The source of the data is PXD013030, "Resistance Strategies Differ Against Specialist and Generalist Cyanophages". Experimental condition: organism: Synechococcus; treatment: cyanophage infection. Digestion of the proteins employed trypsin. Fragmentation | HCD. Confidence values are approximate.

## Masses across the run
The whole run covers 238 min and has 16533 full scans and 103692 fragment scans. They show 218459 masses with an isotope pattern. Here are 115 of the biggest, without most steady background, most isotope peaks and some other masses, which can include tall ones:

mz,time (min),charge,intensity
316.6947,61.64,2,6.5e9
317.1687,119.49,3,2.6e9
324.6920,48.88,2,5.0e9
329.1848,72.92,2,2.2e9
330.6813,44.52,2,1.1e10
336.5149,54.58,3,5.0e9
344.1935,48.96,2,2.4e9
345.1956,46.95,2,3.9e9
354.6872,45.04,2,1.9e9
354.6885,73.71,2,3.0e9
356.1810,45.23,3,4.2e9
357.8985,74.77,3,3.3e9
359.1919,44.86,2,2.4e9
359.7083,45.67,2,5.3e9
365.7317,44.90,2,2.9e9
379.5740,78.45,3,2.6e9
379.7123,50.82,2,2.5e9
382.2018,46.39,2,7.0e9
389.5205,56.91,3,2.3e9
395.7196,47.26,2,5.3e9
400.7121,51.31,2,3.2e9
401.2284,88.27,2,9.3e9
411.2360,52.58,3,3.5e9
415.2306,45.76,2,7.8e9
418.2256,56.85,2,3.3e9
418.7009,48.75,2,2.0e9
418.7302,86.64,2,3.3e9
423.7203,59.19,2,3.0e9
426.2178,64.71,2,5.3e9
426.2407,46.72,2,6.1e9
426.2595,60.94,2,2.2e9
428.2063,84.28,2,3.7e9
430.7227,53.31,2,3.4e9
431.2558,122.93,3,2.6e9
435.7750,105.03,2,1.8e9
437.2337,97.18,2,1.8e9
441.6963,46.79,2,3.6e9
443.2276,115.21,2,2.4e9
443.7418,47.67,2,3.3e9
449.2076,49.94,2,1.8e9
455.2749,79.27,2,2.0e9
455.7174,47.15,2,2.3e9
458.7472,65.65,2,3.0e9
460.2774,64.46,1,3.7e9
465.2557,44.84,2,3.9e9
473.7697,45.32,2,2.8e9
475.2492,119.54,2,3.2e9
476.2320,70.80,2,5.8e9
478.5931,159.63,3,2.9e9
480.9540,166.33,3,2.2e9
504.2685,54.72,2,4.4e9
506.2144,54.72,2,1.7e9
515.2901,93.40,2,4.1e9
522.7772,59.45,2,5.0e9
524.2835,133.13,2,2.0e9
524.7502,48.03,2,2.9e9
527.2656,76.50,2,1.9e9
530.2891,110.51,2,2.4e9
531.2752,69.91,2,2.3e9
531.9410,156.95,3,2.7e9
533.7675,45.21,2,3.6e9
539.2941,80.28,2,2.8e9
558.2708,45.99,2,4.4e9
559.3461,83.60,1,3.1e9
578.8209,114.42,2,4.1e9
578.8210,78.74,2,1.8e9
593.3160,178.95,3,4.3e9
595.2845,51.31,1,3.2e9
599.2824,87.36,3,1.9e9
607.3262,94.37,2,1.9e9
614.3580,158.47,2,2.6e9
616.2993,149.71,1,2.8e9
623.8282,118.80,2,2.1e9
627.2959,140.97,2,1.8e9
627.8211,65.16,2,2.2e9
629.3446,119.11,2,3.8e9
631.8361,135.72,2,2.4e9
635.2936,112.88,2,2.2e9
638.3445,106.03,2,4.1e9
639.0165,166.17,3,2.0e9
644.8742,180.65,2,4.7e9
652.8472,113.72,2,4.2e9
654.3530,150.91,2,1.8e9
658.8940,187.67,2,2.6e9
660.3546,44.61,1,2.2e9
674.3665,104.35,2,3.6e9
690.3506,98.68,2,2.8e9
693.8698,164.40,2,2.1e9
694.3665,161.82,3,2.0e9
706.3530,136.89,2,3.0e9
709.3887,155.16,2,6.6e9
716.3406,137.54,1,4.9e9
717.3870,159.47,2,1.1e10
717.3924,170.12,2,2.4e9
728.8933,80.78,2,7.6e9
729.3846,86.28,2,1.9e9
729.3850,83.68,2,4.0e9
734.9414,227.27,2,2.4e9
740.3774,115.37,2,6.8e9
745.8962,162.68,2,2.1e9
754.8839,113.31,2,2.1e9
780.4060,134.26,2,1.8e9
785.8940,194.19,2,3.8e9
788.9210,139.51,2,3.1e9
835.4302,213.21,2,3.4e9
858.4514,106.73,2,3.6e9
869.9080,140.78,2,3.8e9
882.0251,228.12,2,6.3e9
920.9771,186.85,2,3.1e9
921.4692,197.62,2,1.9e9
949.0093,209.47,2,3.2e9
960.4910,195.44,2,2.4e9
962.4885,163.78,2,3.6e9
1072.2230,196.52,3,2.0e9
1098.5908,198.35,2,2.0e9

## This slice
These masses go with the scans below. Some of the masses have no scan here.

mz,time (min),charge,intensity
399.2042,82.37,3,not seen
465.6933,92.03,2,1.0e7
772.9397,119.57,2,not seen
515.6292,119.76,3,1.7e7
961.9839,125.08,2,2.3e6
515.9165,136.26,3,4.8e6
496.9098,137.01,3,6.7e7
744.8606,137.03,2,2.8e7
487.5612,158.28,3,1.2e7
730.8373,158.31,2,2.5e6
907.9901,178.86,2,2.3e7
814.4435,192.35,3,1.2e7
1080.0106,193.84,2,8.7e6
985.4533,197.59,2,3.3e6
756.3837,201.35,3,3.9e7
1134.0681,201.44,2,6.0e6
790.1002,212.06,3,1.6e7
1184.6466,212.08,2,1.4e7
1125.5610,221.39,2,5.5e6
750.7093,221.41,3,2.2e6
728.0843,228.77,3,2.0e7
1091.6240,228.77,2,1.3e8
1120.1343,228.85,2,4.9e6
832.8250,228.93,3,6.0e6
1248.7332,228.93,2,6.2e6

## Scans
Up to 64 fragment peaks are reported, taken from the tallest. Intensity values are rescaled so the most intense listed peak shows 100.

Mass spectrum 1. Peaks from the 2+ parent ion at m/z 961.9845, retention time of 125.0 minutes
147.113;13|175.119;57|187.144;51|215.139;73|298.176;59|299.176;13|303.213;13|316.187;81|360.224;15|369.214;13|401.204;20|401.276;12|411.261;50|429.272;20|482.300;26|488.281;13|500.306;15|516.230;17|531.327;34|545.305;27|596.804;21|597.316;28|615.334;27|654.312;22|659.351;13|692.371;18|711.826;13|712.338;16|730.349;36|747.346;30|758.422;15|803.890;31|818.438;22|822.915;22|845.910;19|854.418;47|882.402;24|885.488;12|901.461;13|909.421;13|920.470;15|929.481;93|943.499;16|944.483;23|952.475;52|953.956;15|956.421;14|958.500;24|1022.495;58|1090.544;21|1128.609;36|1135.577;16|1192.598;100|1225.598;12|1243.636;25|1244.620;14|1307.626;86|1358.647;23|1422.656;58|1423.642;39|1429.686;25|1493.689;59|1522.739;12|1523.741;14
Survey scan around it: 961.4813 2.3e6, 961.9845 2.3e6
Assignments: y11 1192.598, p-CH4SO++ 929.481, y12 1307.626, b3 316.187, b2 215.139, y14 1493.689, b3-H2O 298.176, y9 1022.495, y13 1422.656, y1 175.119, p-H2O++ 952.475, a2 187.144, b4-H2O 411.261, y16++ 854.418, y4 531.327, y15++ 803.890, y14++ 747.346, b6-H2O 597.316, b6 615.334, b5-H2O 482.300, y14-CH4SO 1429.686, y9-CH4SO 958.500, y13-CH4SO 1358.647, y12++ 654.312, y7 818.438, y11++ 596.804, b4 429.272, TIAD internal 401.204, y16-NH3++ 845.910, y10 1135.577, b5 500.306, y13++ 711.826, y2 303.213, a4 401.276
Proposed peptide: TLTIADN[Deamidated]GIGM[Oxidation]TADEVKR isolated at M+1 (fairly confident)

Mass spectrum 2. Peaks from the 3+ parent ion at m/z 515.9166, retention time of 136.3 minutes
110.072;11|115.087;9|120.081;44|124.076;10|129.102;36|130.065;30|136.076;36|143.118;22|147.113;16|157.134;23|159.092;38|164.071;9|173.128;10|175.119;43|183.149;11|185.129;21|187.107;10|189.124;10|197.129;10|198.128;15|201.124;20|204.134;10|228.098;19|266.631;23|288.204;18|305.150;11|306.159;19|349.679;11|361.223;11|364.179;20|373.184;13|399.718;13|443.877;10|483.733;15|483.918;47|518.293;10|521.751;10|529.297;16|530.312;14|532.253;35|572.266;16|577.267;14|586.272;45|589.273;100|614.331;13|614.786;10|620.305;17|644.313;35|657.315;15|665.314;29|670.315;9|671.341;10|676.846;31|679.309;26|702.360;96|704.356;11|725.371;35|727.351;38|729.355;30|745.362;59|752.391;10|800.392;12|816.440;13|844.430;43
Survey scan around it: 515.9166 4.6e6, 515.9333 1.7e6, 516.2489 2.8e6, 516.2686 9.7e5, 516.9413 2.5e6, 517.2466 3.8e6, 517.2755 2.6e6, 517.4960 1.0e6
Assignments: b5 586.272, immonium F 120.081, b12-NH3++ 727.351, immonium W 159.092, a1 129.102, b11++ 679.309, b6 657.315, b10-H2O++ 577.267, immonium H 110.072, y2 189.124, b9++ 521.751, b11-H2O++ 670.315
Proposed peptide: [Carbamidomethyl]-VDKEGAFHTEWLG (doubtful) or VDKEGAFH[Carbamidomethyl]TEWLG (doubtful)
The doubt is over which residue is modified.

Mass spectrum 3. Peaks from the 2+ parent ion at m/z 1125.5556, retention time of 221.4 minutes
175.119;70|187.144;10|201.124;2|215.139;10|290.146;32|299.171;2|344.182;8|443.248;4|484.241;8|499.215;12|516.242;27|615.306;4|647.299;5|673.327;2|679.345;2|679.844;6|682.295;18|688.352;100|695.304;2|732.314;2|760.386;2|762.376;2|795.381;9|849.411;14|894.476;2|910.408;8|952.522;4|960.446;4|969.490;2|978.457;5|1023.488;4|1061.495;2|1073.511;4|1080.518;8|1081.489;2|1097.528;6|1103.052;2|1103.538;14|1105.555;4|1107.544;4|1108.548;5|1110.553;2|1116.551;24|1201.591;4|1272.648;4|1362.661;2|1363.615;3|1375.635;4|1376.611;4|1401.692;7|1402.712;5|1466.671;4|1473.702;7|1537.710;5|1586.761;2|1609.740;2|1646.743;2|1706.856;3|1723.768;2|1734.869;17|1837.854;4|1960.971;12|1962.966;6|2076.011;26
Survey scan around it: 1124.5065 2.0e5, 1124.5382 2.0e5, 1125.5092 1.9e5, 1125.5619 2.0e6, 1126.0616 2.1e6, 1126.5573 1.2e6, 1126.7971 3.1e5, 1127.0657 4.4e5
Assignments: y11++ 688.352, y1 175.119, y2 290.146, y4 516.242, b18 2076.011, b10 1116.551, b15 1734.869, y7 849.411, y4-NH3 499.215, b17 1960.971, TL-CO internal 187.144, TL internal 215.139, b5 484.241, y12-NH3 1473.702, b12 1401.692, y11-NH3++ 679.844, y8 978.457, b6 647.299, y8-H2O 960.446, y5 615.306, b11 1272.648, b7 760.386, y11-H2O++ 679.345, y6 762.376, y13-NH3 1586.761
Proposed peptide: [Gln->pyro-Glu]-QTTLGYIDQLRESFVPEDR (confident)

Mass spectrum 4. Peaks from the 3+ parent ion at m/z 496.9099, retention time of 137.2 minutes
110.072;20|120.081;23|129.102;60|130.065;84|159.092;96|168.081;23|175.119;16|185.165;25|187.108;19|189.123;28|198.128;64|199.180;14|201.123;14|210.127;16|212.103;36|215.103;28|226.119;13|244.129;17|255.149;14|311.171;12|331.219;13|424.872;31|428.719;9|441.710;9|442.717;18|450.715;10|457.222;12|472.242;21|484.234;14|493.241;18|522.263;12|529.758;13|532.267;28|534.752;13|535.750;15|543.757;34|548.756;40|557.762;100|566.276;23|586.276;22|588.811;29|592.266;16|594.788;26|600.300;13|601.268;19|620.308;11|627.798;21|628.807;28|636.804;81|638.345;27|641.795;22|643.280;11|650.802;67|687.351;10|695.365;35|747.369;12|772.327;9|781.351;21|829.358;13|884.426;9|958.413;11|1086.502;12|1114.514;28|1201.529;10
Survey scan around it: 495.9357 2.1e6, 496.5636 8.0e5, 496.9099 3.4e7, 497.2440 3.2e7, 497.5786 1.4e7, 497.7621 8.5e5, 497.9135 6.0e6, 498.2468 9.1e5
Assignments: b10++ 557.762, immonium W 159.092, b11++ 650.802, b10-H2O++ 548.756, b2 215.103, y2 189.123, b10 1114.514, y11-H2O++ 628.807, immonium F 120.081, b11-H2O++ 641.795, b4 472.242, immonium H 110.072, a2 187.108, b9++ 493.241, b8++ 442.717, b9-H2O++ 484.234, b6 600.300, AFHT internal 457.222, b7 747.369, b8 884.426
Proposed peptide: VDKEGAFHTEWLG (confident)

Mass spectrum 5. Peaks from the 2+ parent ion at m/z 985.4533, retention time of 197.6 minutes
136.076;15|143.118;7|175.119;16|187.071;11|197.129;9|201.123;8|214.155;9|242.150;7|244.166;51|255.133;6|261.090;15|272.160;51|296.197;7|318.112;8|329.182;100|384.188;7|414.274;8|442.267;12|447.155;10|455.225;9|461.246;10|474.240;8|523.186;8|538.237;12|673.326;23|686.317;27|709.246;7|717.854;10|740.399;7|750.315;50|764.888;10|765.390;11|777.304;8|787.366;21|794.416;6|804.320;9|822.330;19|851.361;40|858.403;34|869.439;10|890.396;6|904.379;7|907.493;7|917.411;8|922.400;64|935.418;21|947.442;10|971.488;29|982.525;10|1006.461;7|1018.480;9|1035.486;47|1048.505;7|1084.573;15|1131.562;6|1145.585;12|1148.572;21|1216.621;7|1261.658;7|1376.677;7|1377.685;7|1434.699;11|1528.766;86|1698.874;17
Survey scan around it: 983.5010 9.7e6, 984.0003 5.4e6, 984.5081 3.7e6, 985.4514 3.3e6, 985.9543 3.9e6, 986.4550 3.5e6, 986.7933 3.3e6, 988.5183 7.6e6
Assignments: y8 922.400, y2 244.166, y6 750.315, y9 1035.486, y7 851.361, y8-CH4SO 858.403, y9-CH4SO 971.488, y6-CH4SO 686.317, b8 935.418, y10 1148.572, y7-CH4SO 787.366, b7 822.330, y10-CH4SO 1084.573, y4 538.237, b2 187.071, b4 447.155, b7-H2O 804.320, b3 318.112, b8-H2O 917.411, MEFD internal 523.186, y4-CH4SO 474.240, b9 1048.505, y12 isotope 1377.685, y12 1376.677, b6 709.246, y11 1261.658
Proposed peptide: GEMEFDLLIATPDM[Oxidation]M[Oxidation]PK (confident)

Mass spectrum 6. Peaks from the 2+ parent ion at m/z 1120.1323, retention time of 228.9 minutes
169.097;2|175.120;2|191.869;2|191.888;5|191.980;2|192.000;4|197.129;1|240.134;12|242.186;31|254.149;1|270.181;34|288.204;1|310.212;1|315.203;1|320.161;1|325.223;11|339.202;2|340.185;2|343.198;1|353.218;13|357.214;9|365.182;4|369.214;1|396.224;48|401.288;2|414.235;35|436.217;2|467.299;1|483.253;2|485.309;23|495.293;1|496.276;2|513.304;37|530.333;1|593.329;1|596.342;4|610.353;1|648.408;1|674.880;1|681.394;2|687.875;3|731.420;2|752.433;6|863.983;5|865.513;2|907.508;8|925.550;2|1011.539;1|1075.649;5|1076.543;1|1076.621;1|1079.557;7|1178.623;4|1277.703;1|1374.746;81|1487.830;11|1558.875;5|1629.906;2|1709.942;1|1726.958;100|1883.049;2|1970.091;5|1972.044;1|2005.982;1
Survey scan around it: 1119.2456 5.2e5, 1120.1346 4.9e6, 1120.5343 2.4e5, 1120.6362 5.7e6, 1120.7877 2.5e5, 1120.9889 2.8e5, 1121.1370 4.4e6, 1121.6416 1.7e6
Assignments: y16 1726.958, y12 1374.746, b4-H2O 396.224, b5 513.304, b4 414.235, b2 270.181, a2 242.186, a5 485.309, PAAI internal 353.218, PAA internal 240.134, y13 1487.830, b3 357.214, y7 907.508, y9 1079.557, b8 752.433, y16++ 863.983, y19 1970.091, y14 1558.875, y10 1178.623, y12++ 687.875, b7 681.394, PA internal 169.097, b9 865.513, y1 175.120, y15 1629.906, b3-H2O 339.202, y18 1883.049, y3 401.288, b5-H2O 495.293, y11 1277.703, y4 530.333, VP internal 197.129, b6 610.353, GVP internal 254.149, b17 1709.942, y2 288.204, VSGV internal 343.198, IPV internal 310.212
Proposed peptide: [Carbamidomethyl]-IVSGVPAAIPVVGDFMVELLR (leaning)

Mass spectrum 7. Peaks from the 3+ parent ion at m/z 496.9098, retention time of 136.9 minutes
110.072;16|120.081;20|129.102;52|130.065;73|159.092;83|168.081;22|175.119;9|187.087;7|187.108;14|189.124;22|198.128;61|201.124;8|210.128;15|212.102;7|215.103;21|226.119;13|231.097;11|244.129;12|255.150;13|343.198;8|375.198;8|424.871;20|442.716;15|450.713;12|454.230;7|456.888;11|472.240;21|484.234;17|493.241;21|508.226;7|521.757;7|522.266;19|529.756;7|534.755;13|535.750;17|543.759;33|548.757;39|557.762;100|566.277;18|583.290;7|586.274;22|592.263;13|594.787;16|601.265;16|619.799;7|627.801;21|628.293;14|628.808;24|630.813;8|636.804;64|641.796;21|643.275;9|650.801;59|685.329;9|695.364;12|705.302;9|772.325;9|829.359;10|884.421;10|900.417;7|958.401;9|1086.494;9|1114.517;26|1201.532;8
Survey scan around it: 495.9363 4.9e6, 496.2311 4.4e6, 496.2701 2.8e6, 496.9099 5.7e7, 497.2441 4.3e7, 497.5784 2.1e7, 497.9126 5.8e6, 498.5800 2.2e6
Same precursor as scan 4 and at about the same time. Shared peaks include scan 4's b4, b8, b8++, b9++, b10, b10++, b11++ and y2.
Assignments: b10++ 557.762, immonium W 159.092, b11++ 650.801, b10-H2O++ 548.757, b10 1114.517, y11-H2O++ 628.808, y2 189.124, b2 215.103, b4 472.240, b9++ 493.241, b11-H2O++ 641.796, immonium F 120.081, b9-H2O++ 484.234, immonium H 110.072, b8++ 442.716, a2 187.108, DK internal 244.129, TE internal 231.097, b8 884.421, b3 343.198, y3 375.198, b4-H2O 454.230
Proposed peptide: VDKEGAFHTEWLG (confident)

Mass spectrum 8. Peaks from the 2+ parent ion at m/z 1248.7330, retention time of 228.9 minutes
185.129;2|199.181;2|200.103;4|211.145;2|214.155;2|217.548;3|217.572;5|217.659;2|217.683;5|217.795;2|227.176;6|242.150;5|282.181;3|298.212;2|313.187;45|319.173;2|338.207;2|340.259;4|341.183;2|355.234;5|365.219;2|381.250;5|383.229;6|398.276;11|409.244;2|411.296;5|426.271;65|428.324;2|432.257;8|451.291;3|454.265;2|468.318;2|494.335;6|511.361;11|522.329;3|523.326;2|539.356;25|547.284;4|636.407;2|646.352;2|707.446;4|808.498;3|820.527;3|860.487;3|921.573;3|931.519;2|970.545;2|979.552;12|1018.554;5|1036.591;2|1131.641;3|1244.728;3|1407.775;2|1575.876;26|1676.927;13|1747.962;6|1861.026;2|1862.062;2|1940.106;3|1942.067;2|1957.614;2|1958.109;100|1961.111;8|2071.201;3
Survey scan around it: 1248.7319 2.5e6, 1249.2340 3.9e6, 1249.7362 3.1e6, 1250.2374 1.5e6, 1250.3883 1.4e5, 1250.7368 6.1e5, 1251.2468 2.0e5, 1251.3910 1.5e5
Assignments: y19 1958.109, b4 426.271, b3 313.187, y15 1575.876, b5 539.356, y16 1676.927, y19++ 979.552, a5 511.361, a4 398.276, y4 432.257, LI internal 227.176, PLAT internal 383.229, y17 1747.962, QL internal 242.150, y10 1018.554, QLI internal 355.234, AQ internal 200.103, y5 547.284, b5-NH3 522.329, y11 1131.641, y19-H2O 1940.106, y20 2071.201, y12 1244.728, b9 921.573, y8 860.487, b8 820.527, PLA internal 282.181, ATPA internal 341.183, y19-H2O++ 970.545, b6 636.407, b2 185.129, y3 319.173, b4-NH3 409.244, y9 931.519, y6 646.352, LI-CO internal 199.181, y13 1407.775, y18 1861.026, QL-CO internal 214.155, IP internal 211.145
Proposed peptide: IAQLIPLATPAYLLSATLVDLGSR (confident)

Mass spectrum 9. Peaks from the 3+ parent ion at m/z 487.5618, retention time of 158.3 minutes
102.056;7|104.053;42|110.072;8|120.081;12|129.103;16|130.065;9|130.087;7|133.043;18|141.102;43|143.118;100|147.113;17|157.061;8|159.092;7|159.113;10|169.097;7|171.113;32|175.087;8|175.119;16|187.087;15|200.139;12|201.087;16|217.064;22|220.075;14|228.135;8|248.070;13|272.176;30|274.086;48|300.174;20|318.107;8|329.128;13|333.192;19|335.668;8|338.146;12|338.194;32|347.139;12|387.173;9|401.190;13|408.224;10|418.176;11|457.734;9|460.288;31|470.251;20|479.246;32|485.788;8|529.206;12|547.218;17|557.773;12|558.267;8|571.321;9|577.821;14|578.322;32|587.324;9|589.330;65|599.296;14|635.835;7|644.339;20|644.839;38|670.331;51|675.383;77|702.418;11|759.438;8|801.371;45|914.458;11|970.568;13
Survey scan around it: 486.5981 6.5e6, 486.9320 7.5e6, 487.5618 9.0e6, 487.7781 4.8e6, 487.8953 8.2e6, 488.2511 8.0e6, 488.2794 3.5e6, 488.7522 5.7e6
Assignments: y5 670.331, y6 801.371, immonium M 104.053, y3 470.251, y2 333.192, a1 133.043, y1 147.113, b5 547.218, y1-H2O 129.103, a2 220.075, y4 599.296, y6++ 401.190, b2 248.070, b3-H2O 329.128, AEH internal 338.146, b3 347.139, y9++ 557.773, b5-H2O 529.206, y7 914.458, b4 418.176, y7++ 457.734, y5++ 335.668, immonium H 110.072, immonium E 102.056, y1-NH3 130.087, immonium W 159.092
Proposed peptide: C[Carbamidomethyl]SVAEIMAEHWK (confident)

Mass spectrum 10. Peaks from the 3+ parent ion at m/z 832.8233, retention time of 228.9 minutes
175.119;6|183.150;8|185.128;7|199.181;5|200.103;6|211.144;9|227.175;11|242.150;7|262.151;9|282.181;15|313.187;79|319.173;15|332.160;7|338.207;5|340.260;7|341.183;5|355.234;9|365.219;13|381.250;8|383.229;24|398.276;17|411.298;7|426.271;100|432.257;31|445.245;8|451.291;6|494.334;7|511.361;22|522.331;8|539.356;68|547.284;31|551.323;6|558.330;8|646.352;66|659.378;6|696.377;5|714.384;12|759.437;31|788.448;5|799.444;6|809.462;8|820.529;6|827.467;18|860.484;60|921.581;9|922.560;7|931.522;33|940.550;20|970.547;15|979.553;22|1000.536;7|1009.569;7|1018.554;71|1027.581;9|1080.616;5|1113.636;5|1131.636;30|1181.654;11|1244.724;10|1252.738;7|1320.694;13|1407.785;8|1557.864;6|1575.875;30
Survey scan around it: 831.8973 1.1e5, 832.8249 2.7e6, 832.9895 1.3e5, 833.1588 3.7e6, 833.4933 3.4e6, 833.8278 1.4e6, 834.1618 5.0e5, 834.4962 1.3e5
Same neutral mass as scan 8, at another charge and at about the same time. The peaks in common include scan 8's y8, y9, y10, y11, y12, y13, y15 and y19++.
Assignments: b4 426.271, b3 313.187, y10 1018.554, b5 539.356, y6 646.352, y8 860.484, y9 931.522, y7 759.437, y5 547.284, y4 432.257, y15 1575.875, y11 1131.636, PLAT internal 383.229, a5 511.361, y19++ 979.553, a4 398.276, y3 319.173, PLA internal 282.181, y19-H2O++ 970.547, LI internal 227.175, y12 1244.724, IP internal 211.144, QLI internal 355.234, y2 262.151, y20-NH3++ 1027.581, b9 921.581, PAYLL internal 558.330, b5-NH3 522.331, IP-CO internal 183.150, PAYL internal 445.245, y13 1407.785, QL internal 242.150, y10-H2O 1000.536, PAY internal 332.160, b12 1252.738, b2 185.128, PLATPA internal 551.323, y15-H2O 1557.864, AQ internal 200.103, y1 175.119, b8 820.529, y11-H2O 1113.636, y15++ 788.448, ATPA internal 341.183, LI-CO internal 199.181
Proposed peptide: IAQLIPLATPAYLLSATLVDLGSR (confident)

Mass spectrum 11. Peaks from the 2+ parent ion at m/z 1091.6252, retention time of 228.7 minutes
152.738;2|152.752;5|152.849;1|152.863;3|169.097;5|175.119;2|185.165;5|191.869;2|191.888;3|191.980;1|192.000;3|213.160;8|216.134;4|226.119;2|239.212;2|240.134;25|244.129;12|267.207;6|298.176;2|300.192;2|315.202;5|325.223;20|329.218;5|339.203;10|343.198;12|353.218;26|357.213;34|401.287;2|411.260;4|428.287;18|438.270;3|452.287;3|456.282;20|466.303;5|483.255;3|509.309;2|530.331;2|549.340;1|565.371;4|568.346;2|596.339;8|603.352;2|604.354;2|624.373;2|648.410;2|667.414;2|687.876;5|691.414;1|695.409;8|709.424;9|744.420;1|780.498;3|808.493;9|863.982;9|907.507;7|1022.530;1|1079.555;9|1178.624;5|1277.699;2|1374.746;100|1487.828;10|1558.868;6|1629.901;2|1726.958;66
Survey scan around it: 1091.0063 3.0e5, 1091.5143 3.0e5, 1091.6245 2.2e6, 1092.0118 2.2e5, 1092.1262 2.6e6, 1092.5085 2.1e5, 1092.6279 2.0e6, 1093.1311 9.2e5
Assignments: y12 1374.746, y16 1726.958, b4 357.213, PAAI internal 353.218, PAA internal 240.134, b5 456.282, a5 428.287, VSG internal 244.129, VSGV internal 343.198, y13 1487.828, b4-H2O 339.203, b9 808.493, y16++ 863.982, y9 1079.555, b2 213.160, b8 695.409, y7 907.507, y14 1558.868, a2 185.165, y12++ 687.876, PA internal 169.097, a4 329.218, y10 1178.624, a9 780.498, b5-H2O 438.270, y15 1629.901, VSG-H2O internal 226.119, y3 401.287, b3 300.192, y4 530.331, a8 667.414, y1 175.119, y11 1277.699, b7 624.373, y8 1022.530, PAAIPV internal 549.340, y13++ 744.420
Proposed peptide: IVSGVPAAIPVVGDFMVELLR (confident)

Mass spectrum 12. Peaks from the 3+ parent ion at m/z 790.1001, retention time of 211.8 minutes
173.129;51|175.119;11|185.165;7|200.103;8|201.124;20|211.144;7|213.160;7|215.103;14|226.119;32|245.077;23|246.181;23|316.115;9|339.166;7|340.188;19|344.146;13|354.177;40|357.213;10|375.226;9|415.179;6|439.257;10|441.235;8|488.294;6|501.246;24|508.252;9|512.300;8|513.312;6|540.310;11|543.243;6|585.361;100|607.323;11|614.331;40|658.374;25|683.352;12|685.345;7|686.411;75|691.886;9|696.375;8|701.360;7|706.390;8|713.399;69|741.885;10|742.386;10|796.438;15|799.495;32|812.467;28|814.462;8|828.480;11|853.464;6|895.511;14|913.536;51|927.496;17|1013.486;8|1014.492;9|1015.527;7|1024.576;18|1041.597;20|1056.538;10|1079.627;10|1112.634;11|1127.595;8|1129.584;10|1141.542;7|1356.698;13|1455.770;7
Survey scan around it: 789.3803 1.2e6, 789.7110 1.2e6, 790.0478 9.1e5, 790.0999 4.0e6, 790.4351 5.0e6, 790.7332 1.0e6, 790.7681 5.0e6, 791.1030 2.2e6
Assignments: y5 585.361, y6 686.411, PQQFLV internal 713.399, a2 173.129, y8 913.536, PQQFL internal 614.331, PQQ internal 354.177, y7 799.495, PQ internal 226.119, PQQF internal 501.246, DE internal 245.077, y2 246.181, y9 1041.597, b2 201.124, PLE internal 340.188, y9-NH3 1024.576, b7-H2O 796.438, VD internal 215.103, b8-H2O 895.511, VDE internal 344.146, y12 1356.698, b6-H2O 683.352, y10 1112.634, PLEV internal 439.257, y3-H2O 357.213, y3 375.226, DEA internal 316.115, y9-H2O++ 512.300, AQ internal 200.103, TPLE internal 441.235, IP internal 211.144, b6 701.360
Proposed peptide: SIPQQFLVVDEAQNLTPLEVK (confident)
Likely co-fragmented peptide: IVGYDAYTQSQGAC[Carbamidomethyl]FVVFEGR/3 at m/z 789.71, with y1 175.119, b2 213.160, y4 508.252, y5 607.323, y6 706.390, y7 853.464, y8 1013.486, y10 1141.542

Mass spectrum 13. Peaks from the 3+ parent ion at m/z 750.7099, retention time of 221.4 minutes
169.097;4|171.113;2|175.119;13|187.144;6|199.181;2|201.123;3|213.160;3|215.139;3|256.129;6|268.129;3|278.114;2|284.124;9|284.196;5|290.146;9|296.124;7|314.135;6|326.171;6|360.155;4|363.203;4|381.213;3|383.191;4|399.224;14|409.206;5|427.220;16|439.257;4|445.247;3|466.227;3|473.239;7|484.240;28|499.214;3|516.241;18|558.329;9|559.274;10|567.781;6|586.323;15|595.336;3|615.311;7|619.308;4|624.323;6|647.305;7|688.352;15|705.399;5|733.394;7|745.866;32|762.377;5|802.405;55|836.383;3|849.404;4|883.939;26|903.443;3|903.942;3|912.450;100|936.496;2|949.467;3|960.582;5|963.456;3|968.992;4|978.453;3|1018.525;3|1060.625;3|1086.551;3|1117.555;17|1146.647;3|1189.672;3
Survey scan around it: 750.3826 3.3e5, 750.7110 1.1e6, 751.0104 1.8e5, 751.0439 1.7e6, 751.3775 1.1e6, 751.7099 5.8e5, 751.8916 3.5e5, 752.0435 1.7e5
The same neutral mass as scan 3, in a different charge state and at about the same time. Recurring here: scan 3's y1, y2, y4, y5, y6, y7, y8 and y11++.
Assignments: y15++ 912.450, y13++ 802.405, y12++ 745.866, b5 484.240, y14++ 883.939, y4 516.241, b4 427.220, y11++ 688.352, a4 399.224, y1 175.119, y2 290.146, FVPE internal 473.239, y5 615.311, b3-H2O 296.124, b6 647.305, TL-CO internal 187.144, b3 314.135, VPE internal 326.171, y9++ 567.781, y10++ 624.323, b4-H2O 409.206, y6 762.377, y16++ 968.992, a6 619.308, y7 849.404, b5-H2O 466.227, y15-NH3++ 903.942, y4-NH3 499.214, TL internal 215.139, y8 978.453, y15-H2O++ 903.443, LG internal 171.113
Proposed peptide: [Gln->pyro-Glu]-QTTLGYIDQLRESFVPEDR (confident)

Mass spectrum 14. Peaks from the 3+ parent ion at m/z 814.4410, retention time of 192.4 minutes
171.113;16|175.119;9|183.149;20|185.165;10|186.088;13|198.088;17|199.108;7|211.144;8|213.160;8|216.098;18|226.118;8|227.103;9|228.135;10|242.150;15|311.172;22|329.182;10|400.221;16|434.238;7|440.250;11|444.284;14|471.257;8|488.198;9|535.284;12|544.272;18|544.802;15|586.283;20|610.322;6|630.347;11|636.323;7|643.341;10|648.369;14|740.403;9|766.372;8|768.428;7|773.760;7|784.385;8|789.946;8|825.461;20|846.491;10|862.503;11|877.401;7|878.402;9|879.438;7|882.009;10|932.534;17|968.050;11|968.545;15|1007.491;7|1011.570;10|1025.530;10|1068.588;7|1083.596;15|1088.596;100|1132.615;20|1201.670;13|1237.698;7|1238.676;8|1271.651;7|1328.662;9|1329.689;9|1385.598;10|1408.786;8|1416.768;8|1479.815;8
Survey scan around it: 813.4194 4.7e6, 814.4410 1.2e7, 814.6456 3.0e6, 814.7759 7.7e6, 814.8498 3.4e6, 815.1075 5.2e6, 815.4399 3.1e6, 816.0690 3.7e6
Assignments: y10 1088.596, b3-H2O 311.172, LP-CO internal 183.149, b6 586.283, b2 216.098, b2-H2O 198.088, b4 400.221, PT-CO internal 171.113, y10++ 544.802, LQ internal 242.150, y6 648.369, y11 1201.670, y5 535.284, PTLQ internal 440.250, y8 862.503, b3 329.182, b10 1025.530, y1 175.119, PE internal 227.103, LP internal 211.144, y13 1416.768, b8-H2O 766.372, b5 471.257, b8 784.385, y4 434.238, PT internal 199.108
Proposed peptide: [Carbamidomethyl]-ASIAADPTLQSQLPETLLTSTAR (tentative)

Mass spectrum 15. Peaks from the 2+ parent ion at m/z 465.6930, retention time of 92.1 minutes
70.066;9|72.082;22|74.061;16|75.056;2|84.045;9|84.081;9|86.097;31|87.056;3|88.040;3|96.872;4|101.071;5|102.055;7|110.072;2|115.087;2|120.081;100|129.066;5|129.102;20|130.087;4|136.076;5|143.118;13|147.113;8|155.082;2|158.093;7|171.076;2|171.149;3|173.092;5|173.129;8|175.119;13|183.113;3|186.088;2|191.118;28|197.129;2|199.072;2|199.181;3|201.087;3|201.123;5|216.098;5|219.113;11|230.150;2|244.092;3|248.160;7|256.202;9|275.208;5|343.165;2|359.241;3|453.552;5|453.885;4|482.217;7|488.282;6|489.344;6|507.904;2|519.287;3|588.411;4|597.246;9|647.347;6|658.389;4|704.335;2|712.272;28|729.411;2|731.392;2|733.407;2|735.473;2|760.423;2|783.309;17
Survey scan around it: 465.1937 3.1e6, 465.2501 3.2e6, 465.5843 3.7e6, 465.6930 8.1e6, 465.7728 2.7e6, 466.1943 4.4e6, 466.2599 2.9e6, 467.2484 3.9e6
Assignments: immonium F 120.081, a2 191.118, y5 712.272, y6 783.309, y1 175.119, b2 219.113, y4 597.246, y3 482.217, y1-NH3 158.093, immonium D 88.040
Proposed peptide: FADDC[Carbamidomethyl]FR (confident)

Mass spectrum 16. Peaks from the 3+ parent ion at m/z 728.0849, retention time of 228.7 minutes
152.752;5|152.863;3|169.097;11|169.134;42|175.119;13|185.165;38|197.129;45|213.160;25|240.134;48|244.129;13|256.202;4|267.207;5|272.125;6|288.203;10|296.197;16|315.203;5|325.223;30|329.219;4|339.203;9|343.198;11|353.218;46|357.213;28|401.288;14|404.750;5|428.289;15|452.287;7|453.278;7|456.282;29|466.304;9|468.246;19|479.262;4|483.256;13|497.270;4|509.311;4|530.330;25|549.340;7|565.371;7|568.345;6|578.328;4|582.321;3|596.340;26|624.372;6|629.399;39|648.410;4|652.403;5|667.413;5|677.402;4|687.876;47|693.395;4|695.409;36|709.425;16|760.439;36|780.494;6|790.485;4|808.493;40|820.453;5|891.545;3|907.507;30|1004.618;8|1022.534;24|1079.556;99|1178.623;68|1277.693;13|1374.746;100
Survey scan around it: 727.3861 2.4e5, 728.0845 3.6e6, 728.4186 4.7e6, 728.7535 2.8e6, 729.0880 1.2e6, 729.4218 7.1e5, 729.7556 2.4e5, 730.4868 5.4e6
Same neutral mass as scan 11, in a different charge state and at about the same time. Recurring here: scan 11's y4, y7, y8, y9, y10, y11, y12 and y12++.
Assignments: y12 1374.746, y9 1079.556, y10 1178.623, PAA internal 240.134, y12++ 687.876, PAAI internal 353.218, VP internal 197.129, VP-CO internal 169.134, b9 808.493, y5 629.399, a2 185.165, y6 760.439, b8 695.409, y7 907.507, b5 456.282, b4 357.213, y4 530.330, b2 213.160, y8 1022.534, PVVGD internal 468.246, PVV internal 296.197, a5 428.289, y3 401.288, y1 175.119, y11 1277.693, VSG internal 244.129, VSGV internal 343.198, PA internal 169.097, y2 288.203, b4-H2O 339.203, b11 1004.618, PAAIPV internal 549.340, b7 624.372, a9 780.494, VGD internal 272.125, a8 667.413, y5++ 315.203, a4 329.219, b9-H2O 790.485, b8-H2O 677.402
Proposed peptide: IVSGVPAAIPVVGDFMVELLR (confident)

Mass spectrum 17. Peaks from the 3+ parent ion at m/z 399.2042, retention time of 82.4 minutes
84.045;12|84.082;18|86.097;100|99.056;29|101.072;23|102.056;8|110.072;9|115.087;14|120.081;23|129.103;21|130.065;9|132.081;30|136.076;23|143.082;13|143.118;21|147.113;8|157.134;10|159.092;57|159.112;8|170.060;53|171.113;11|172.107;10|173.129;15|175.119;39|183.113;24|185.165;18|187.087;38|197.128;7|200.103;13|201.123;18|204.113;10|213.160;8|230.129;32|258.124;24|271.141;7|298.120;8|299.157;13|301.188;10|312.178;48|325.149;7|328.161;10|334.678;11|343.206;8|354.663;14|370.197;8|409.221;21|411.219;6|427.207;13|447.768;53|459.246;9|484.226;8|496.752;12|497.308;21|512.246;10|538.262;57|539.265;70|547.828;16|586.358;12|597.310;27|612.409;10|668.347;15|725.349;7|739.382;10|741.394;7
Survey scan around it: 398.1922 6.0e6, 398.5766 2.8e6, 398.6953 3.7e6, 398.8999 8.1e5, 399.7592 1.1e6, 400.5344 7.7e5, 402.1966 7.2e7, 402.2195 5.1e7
Assignments: immonium L/I 86.097, immonium W 159.092, y2 312.178, y1 175.119, y5 597.310, immonium Q 101.072, y6 668.347, y3 427.207, AAG internal 200.103, y5++ 299.157, immonium Q-NH3 84.045, y10-NH3++ 496.752, y6++ 334.678, y7 739.382, immonium H 110.072, y7++ 370.197, b2-NH3 298.120, QAA internal 271.141
Proposed peptide: WQAAAAGLDHR (confident)

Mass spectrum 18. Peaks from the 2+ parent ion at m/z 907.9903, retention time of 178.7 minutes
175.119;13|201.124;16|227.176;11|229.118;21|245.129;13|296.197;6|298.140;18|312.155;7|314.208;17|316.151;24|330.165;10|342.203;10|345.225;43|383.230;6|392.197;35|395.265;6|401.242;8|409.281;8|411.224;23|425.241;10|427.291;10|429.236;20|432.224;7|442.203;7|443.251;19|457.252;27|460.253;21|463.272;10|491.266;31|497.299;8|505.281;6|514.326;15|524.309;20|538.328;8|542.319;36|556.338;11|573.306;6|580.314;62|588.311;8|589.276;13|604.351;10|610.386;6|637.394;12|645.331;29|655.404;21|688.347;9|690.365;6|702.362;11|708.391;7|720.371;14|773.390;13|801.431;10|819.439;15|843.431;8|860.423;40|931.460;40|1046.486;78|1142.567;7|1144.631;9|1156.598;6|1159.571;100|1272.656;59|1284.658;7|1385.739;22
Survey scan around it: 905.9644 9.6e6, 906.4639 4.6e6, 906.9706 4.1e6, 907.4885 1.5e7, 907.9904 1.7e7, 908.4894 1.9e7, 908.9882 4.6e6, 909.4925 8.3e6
Assignments: -
Proposed peptide: no confident match

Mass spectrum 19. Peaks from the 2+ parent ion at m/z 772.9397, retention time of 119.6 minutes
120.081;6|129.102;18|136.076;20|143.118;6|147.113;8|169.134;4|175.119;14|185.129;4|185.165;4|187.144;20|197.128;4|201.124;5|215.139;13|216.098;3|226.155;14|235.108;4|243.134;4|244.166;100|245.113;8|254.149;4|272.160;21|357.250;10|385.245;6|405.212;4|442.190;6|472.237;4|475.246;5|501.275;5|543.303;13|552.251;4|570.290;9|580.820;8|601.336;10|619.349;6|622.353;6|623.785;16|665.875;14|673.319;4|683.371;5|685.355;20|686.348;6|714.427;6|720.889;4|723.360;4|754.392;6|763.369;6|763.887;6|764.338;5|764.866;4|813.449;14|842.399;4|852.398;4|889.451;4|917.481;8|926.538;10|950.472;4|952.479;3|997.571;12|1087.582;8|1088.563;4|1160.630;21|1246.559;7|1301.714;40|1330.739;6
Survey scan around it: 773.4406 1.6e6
Assignments: y2 244.166, b13 1301.714, b3 272.160, y11 1160.630, y7 685.355, a2 187.144, immonium Y 136.076, y1-H2O 129.102, y2-H2O 226.155, y13++ 665.875, y8 813.449, b2 215.139, y10 997.571, b6-H2O 601.336, a4 357.250, y9 926.538, y6-H2O 570.290, y1 147.113, y11++ 580.820, y13 1330.739, b4 385.245, b7-H2O 714.427, b6 619.349, y5 501.275, GIYA internal 405.212, b3-H2O 254.149, AI internal 185.129, b2-H2O 197.128, YA internal 235.108
Proposed peptide: TIGIYAIKPSAADPK (confident)

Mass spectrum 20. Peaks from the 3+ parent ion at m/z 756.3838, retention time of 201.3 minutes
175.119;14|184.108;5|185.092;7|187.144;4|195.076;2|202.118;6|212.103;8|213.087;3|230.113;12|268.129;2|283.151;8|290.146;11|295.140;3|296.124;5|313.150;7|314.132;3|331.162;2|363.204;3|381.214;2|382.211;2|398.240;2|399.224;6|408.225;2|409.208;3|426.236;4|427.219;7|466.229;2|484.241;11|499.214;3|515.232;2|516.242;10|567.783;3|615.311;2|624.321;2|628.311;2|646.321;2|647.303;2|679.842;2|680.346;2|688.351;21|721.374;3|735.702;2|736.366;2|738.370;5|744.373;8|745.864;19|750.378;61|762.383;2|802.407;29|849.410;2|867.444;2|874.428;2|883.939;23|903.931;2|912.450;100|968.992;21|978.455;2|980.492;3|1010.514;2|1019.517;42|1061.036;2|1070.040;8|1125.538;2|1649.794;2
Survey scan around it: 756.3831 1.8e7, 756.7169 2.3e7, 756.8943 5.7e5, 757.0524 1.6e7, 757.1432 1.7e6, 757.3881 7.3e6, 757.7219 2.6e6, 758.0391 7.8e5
Compared with scan 13, this peptide measures about 17.02 Da heavier. Recurring here: that scan's y9++, y10++, y11++, y12++, y13++, y14++, y15++ and y16++. Moved by the same mass: that scan's b3 to 331.162.
Assignments: y15++ 912.450, p-H2O+++ 750.378, y17++ 1019.517, y13++ 802.407, y14++ 883.939, y16++ 968.992, y11++ 688.351, y12++ 745.864, y1 175.119, b2 230.113, y2 290.146, b5-NH3 484.241, y4 516.242, b2-H2O 212.103, y6-H2O 744.373, y18++ 1070.040, b3-H2O 313.150, b4-NH3 427.219, a2 202.118, b4-H2O 426.236, y9++ 567.783, b2-NH3 213.087, b3-NH3 314.132, y4-NH3 499.214, b17-H2O++ 980.492, y7 849.410, b3 331.162, y10++ 624.321, y5 615.311, y8 978.455, b6-NH3 647.303, y18-H2O++ 1061.036, b8-H2O 874.428, y6 762.383, b15-H2O++ 867.444, y15-NH3++ 903.931, y11-NH3++ isotope 680.346, b6-H2O 646.321, y17-H2O++ 1010.514, y11-NH3++ 679.842
Proposed peptide: QTTLGYIDQLRESFVPEDR (confident)

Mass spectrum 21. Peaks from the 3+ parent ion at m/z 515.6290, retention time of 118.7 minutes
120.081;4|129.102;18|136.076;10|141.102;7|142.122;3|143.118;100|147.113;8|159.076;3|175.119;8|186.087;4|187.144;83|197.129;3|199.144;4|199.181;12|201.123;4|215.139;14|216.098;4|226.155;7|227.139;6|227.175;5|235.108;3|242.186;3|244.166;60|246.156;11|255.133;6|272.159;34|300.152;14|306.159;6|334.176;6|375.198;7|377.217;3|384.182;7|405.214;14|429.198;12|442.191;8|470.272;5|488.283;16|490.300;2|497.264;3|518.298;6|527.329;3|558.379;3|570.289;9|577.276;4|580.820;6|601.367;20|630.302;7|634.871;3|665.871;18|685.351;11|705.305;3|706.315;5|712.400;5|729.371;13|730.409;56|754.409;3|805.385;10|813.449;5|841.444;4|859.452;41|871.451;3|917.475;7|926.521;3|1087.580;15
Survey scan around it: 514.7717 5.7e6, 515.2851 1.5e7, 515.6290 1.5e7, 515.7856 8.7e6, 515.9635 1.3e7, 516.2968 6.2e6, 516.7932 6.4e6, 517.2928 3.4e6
Same neutral mass as scan 19, in a different charge state. Recurring here: that scan's b2, b3, y1, y2, y7, y8, y11++ and y13++.
Assignments: a2 187.144, y2 244.166, b3 272.159, y1-H2O 129.102, y13++ 665.871, b2 215.139, GIYA internal 405.214, y7 685.351, immonium Y 136.076, y6-H2O 570.289, y1 147.113, PSAAD internal 442.191, y2-H2O 226.155, y7-H2O++ 334.176, y11++ 580.820, y2-NH3 227.139, y8 813.449, b2-H2O 197.129
Proposed peptide: TIGIYAIKPSAADPK (confident)

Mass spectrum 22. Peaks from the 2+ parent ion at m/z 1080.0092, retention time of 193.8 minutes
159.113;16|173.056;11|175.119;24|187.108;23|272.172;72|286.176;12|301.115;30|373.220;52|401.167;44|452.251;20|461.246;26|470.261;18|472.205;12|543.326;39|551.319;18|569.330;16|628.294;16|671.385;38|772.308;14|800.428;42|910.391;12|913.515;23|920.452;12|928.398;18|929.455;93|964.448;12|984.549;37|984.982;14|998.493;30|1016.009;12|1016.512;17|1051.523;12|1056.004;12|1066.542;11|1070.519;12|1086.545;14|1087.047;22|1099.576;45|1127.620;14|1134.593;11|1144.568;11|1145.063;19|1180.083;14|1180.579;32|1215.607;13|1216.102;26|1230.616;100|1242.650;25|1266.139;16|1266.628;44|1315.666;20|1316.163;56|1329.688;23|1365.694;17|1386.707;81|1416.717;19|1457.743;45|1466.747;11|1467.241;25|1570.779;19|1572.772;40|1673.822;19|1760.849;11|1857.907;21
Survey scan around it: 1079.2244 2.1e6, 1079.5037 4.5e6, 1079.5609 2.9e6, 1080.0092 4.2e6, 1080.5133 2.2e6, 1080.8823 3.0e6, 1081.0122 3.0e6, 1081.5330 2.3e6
Assignments: -
Proposed peptide: none found
Some peaks fit a peptide that may have been co-isolated: GDQPSTDAGVMDALEQGLTPR/2 at m/z 1079.51, with b2 173.056, y1 175.119, y2 272.172, b3 301.115, y3 373.220, y5 543.326, y6 671.385, b8 772.308, y7 800.428, y8 913.515, b10 928.398, y9 984.549, y10 1099.576, y11 1230.616, y12 1329.688, y13 1386.707, y14 1457.743, y15 1572.772, y16 1673.822, y17 1760.849, y18 1857.907

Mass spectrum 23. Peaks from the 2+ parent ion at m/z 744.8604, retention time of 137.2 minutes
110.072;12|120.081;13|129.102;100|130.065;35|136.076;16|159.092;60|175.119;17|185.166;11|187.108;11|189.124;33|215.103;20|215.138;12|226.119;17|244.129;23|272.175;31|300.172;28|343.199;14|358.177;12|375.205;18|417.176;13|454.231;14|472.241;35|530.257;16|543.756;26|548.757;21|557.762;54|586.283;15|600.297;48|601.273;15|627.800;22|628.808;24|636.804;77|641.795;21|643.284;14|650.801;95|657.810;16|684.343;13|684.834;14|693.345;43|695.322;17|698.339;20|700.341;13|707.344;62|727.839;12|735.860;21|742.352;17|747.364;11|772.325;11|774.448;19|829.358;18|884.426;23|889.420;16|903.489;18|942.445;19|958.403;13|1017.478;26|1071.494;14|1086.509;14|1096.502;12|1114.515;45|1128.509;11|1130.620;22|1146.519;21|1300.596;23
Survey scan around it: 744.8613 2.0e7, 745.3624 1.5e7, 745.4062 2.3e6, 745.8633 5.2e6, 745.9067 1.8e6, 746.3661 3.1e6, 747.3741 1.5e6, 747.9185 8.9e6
Same neutral mass as scan 7, at another charge and at about the same time. Shared peaks include scan 7's b3, b4, b8, b10, b10++, b11++, y2 and y3.
Assignments: b11++ 650.801, b12++ 707.344, immonium W 159.092, b10++ 557.762, b6 600.297, b10 1114.515, b4 472.241, y2 189.124, WL-CO internal 272.175, WL internal 300.172, y9 1017.478, y11-H2O++ 628.808, b11 1300.596, b8 884.426, DK internal 244.129, y10 1146.519, b10-H2O++ 548.757, p-H2O++ 735.860, b11-H2O++ 641.795, b2 215.103, b12-H2O++ 698.339, y8-H2O 942.445, y3 375.205, y6 742.352, y12++ 695.322, y7 889.420, TEWL internal 530.257, b3 343.199, b4-H2O 454.231, TEW internal 417.176, immonium F 120.081, immonium H 110.072, b10-H2O 1096.502, b7 747.364, a2 187.108, y10-H2O 1128.509
Proposed peptide: VDKEGAFHTEWLG (confident)

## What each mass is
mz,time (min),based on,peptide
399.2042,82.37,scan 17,WQAAAAGLDHR
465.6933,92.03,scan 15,FADDC[Carbamidomethyl]FR
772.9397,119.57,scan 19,TIGIYAIKPSAADPK
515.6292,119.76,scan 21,TIGIYAIKPSAADPK
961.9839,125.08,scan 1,TLTIADN[Deamidated]GIGM[Oxidation]TADEVKR isolated at M+1
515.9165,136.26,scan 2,[Carbamidomethyl]-VDKEGAFHTEWLG (only a guess)
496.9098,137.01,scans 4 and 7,VDKEGAFHTEWLG
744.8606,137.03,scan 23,VDKEGAFHTEWLG
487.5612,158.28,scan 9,C[Carbamidomethyl]SVAEIMAEHWK
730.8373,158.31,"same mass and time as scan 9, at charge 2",C[Carbamidomethyl]SVAEIMAEHWK
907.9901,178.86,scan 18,not assigned
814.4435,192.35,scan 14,[Carbamidomethyl]-ASIAADPTLQSQLPETLLTSTAR (only a guess)
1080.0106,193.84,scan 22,not assigned
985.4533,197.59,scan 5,GEMEFDLLIATPDM[Oxidation]M[Oxidation]PK
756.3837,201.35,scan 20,QTTLGYIDQLRESFVPEDR
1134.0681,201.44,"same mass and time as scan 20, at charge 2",QTTLGYIDQLRESFVPEDR
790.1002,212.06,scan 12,SIPQQFLVVDEAQNLTPLEVK
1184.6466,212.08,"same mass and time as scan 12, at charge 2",SIPQQFLVVDEAQNLTPLEVK
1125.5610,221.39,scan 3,[Gln->pyro-Glu]-QTTLGYIDQLRESFVPEDR
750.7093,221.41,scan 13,[Gln->pyro-Glu]-QTTLGYIDQLRESFVPEDR
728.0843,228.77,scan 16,IVSGVPAAIPVVGDFMVELLR
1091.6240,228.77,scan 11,IVSGVPAAIPVVGDFMVELLR
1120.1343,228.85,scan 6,[Carbamidomethyl]-IVSGVPAAIPVVGDFMVELLR (uncertain)
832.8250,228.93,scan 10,IAQLIPLATPAYLLSATLVDLGSR
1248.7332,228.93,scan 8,IAQLIPLATPAYLLSATLVDLGSR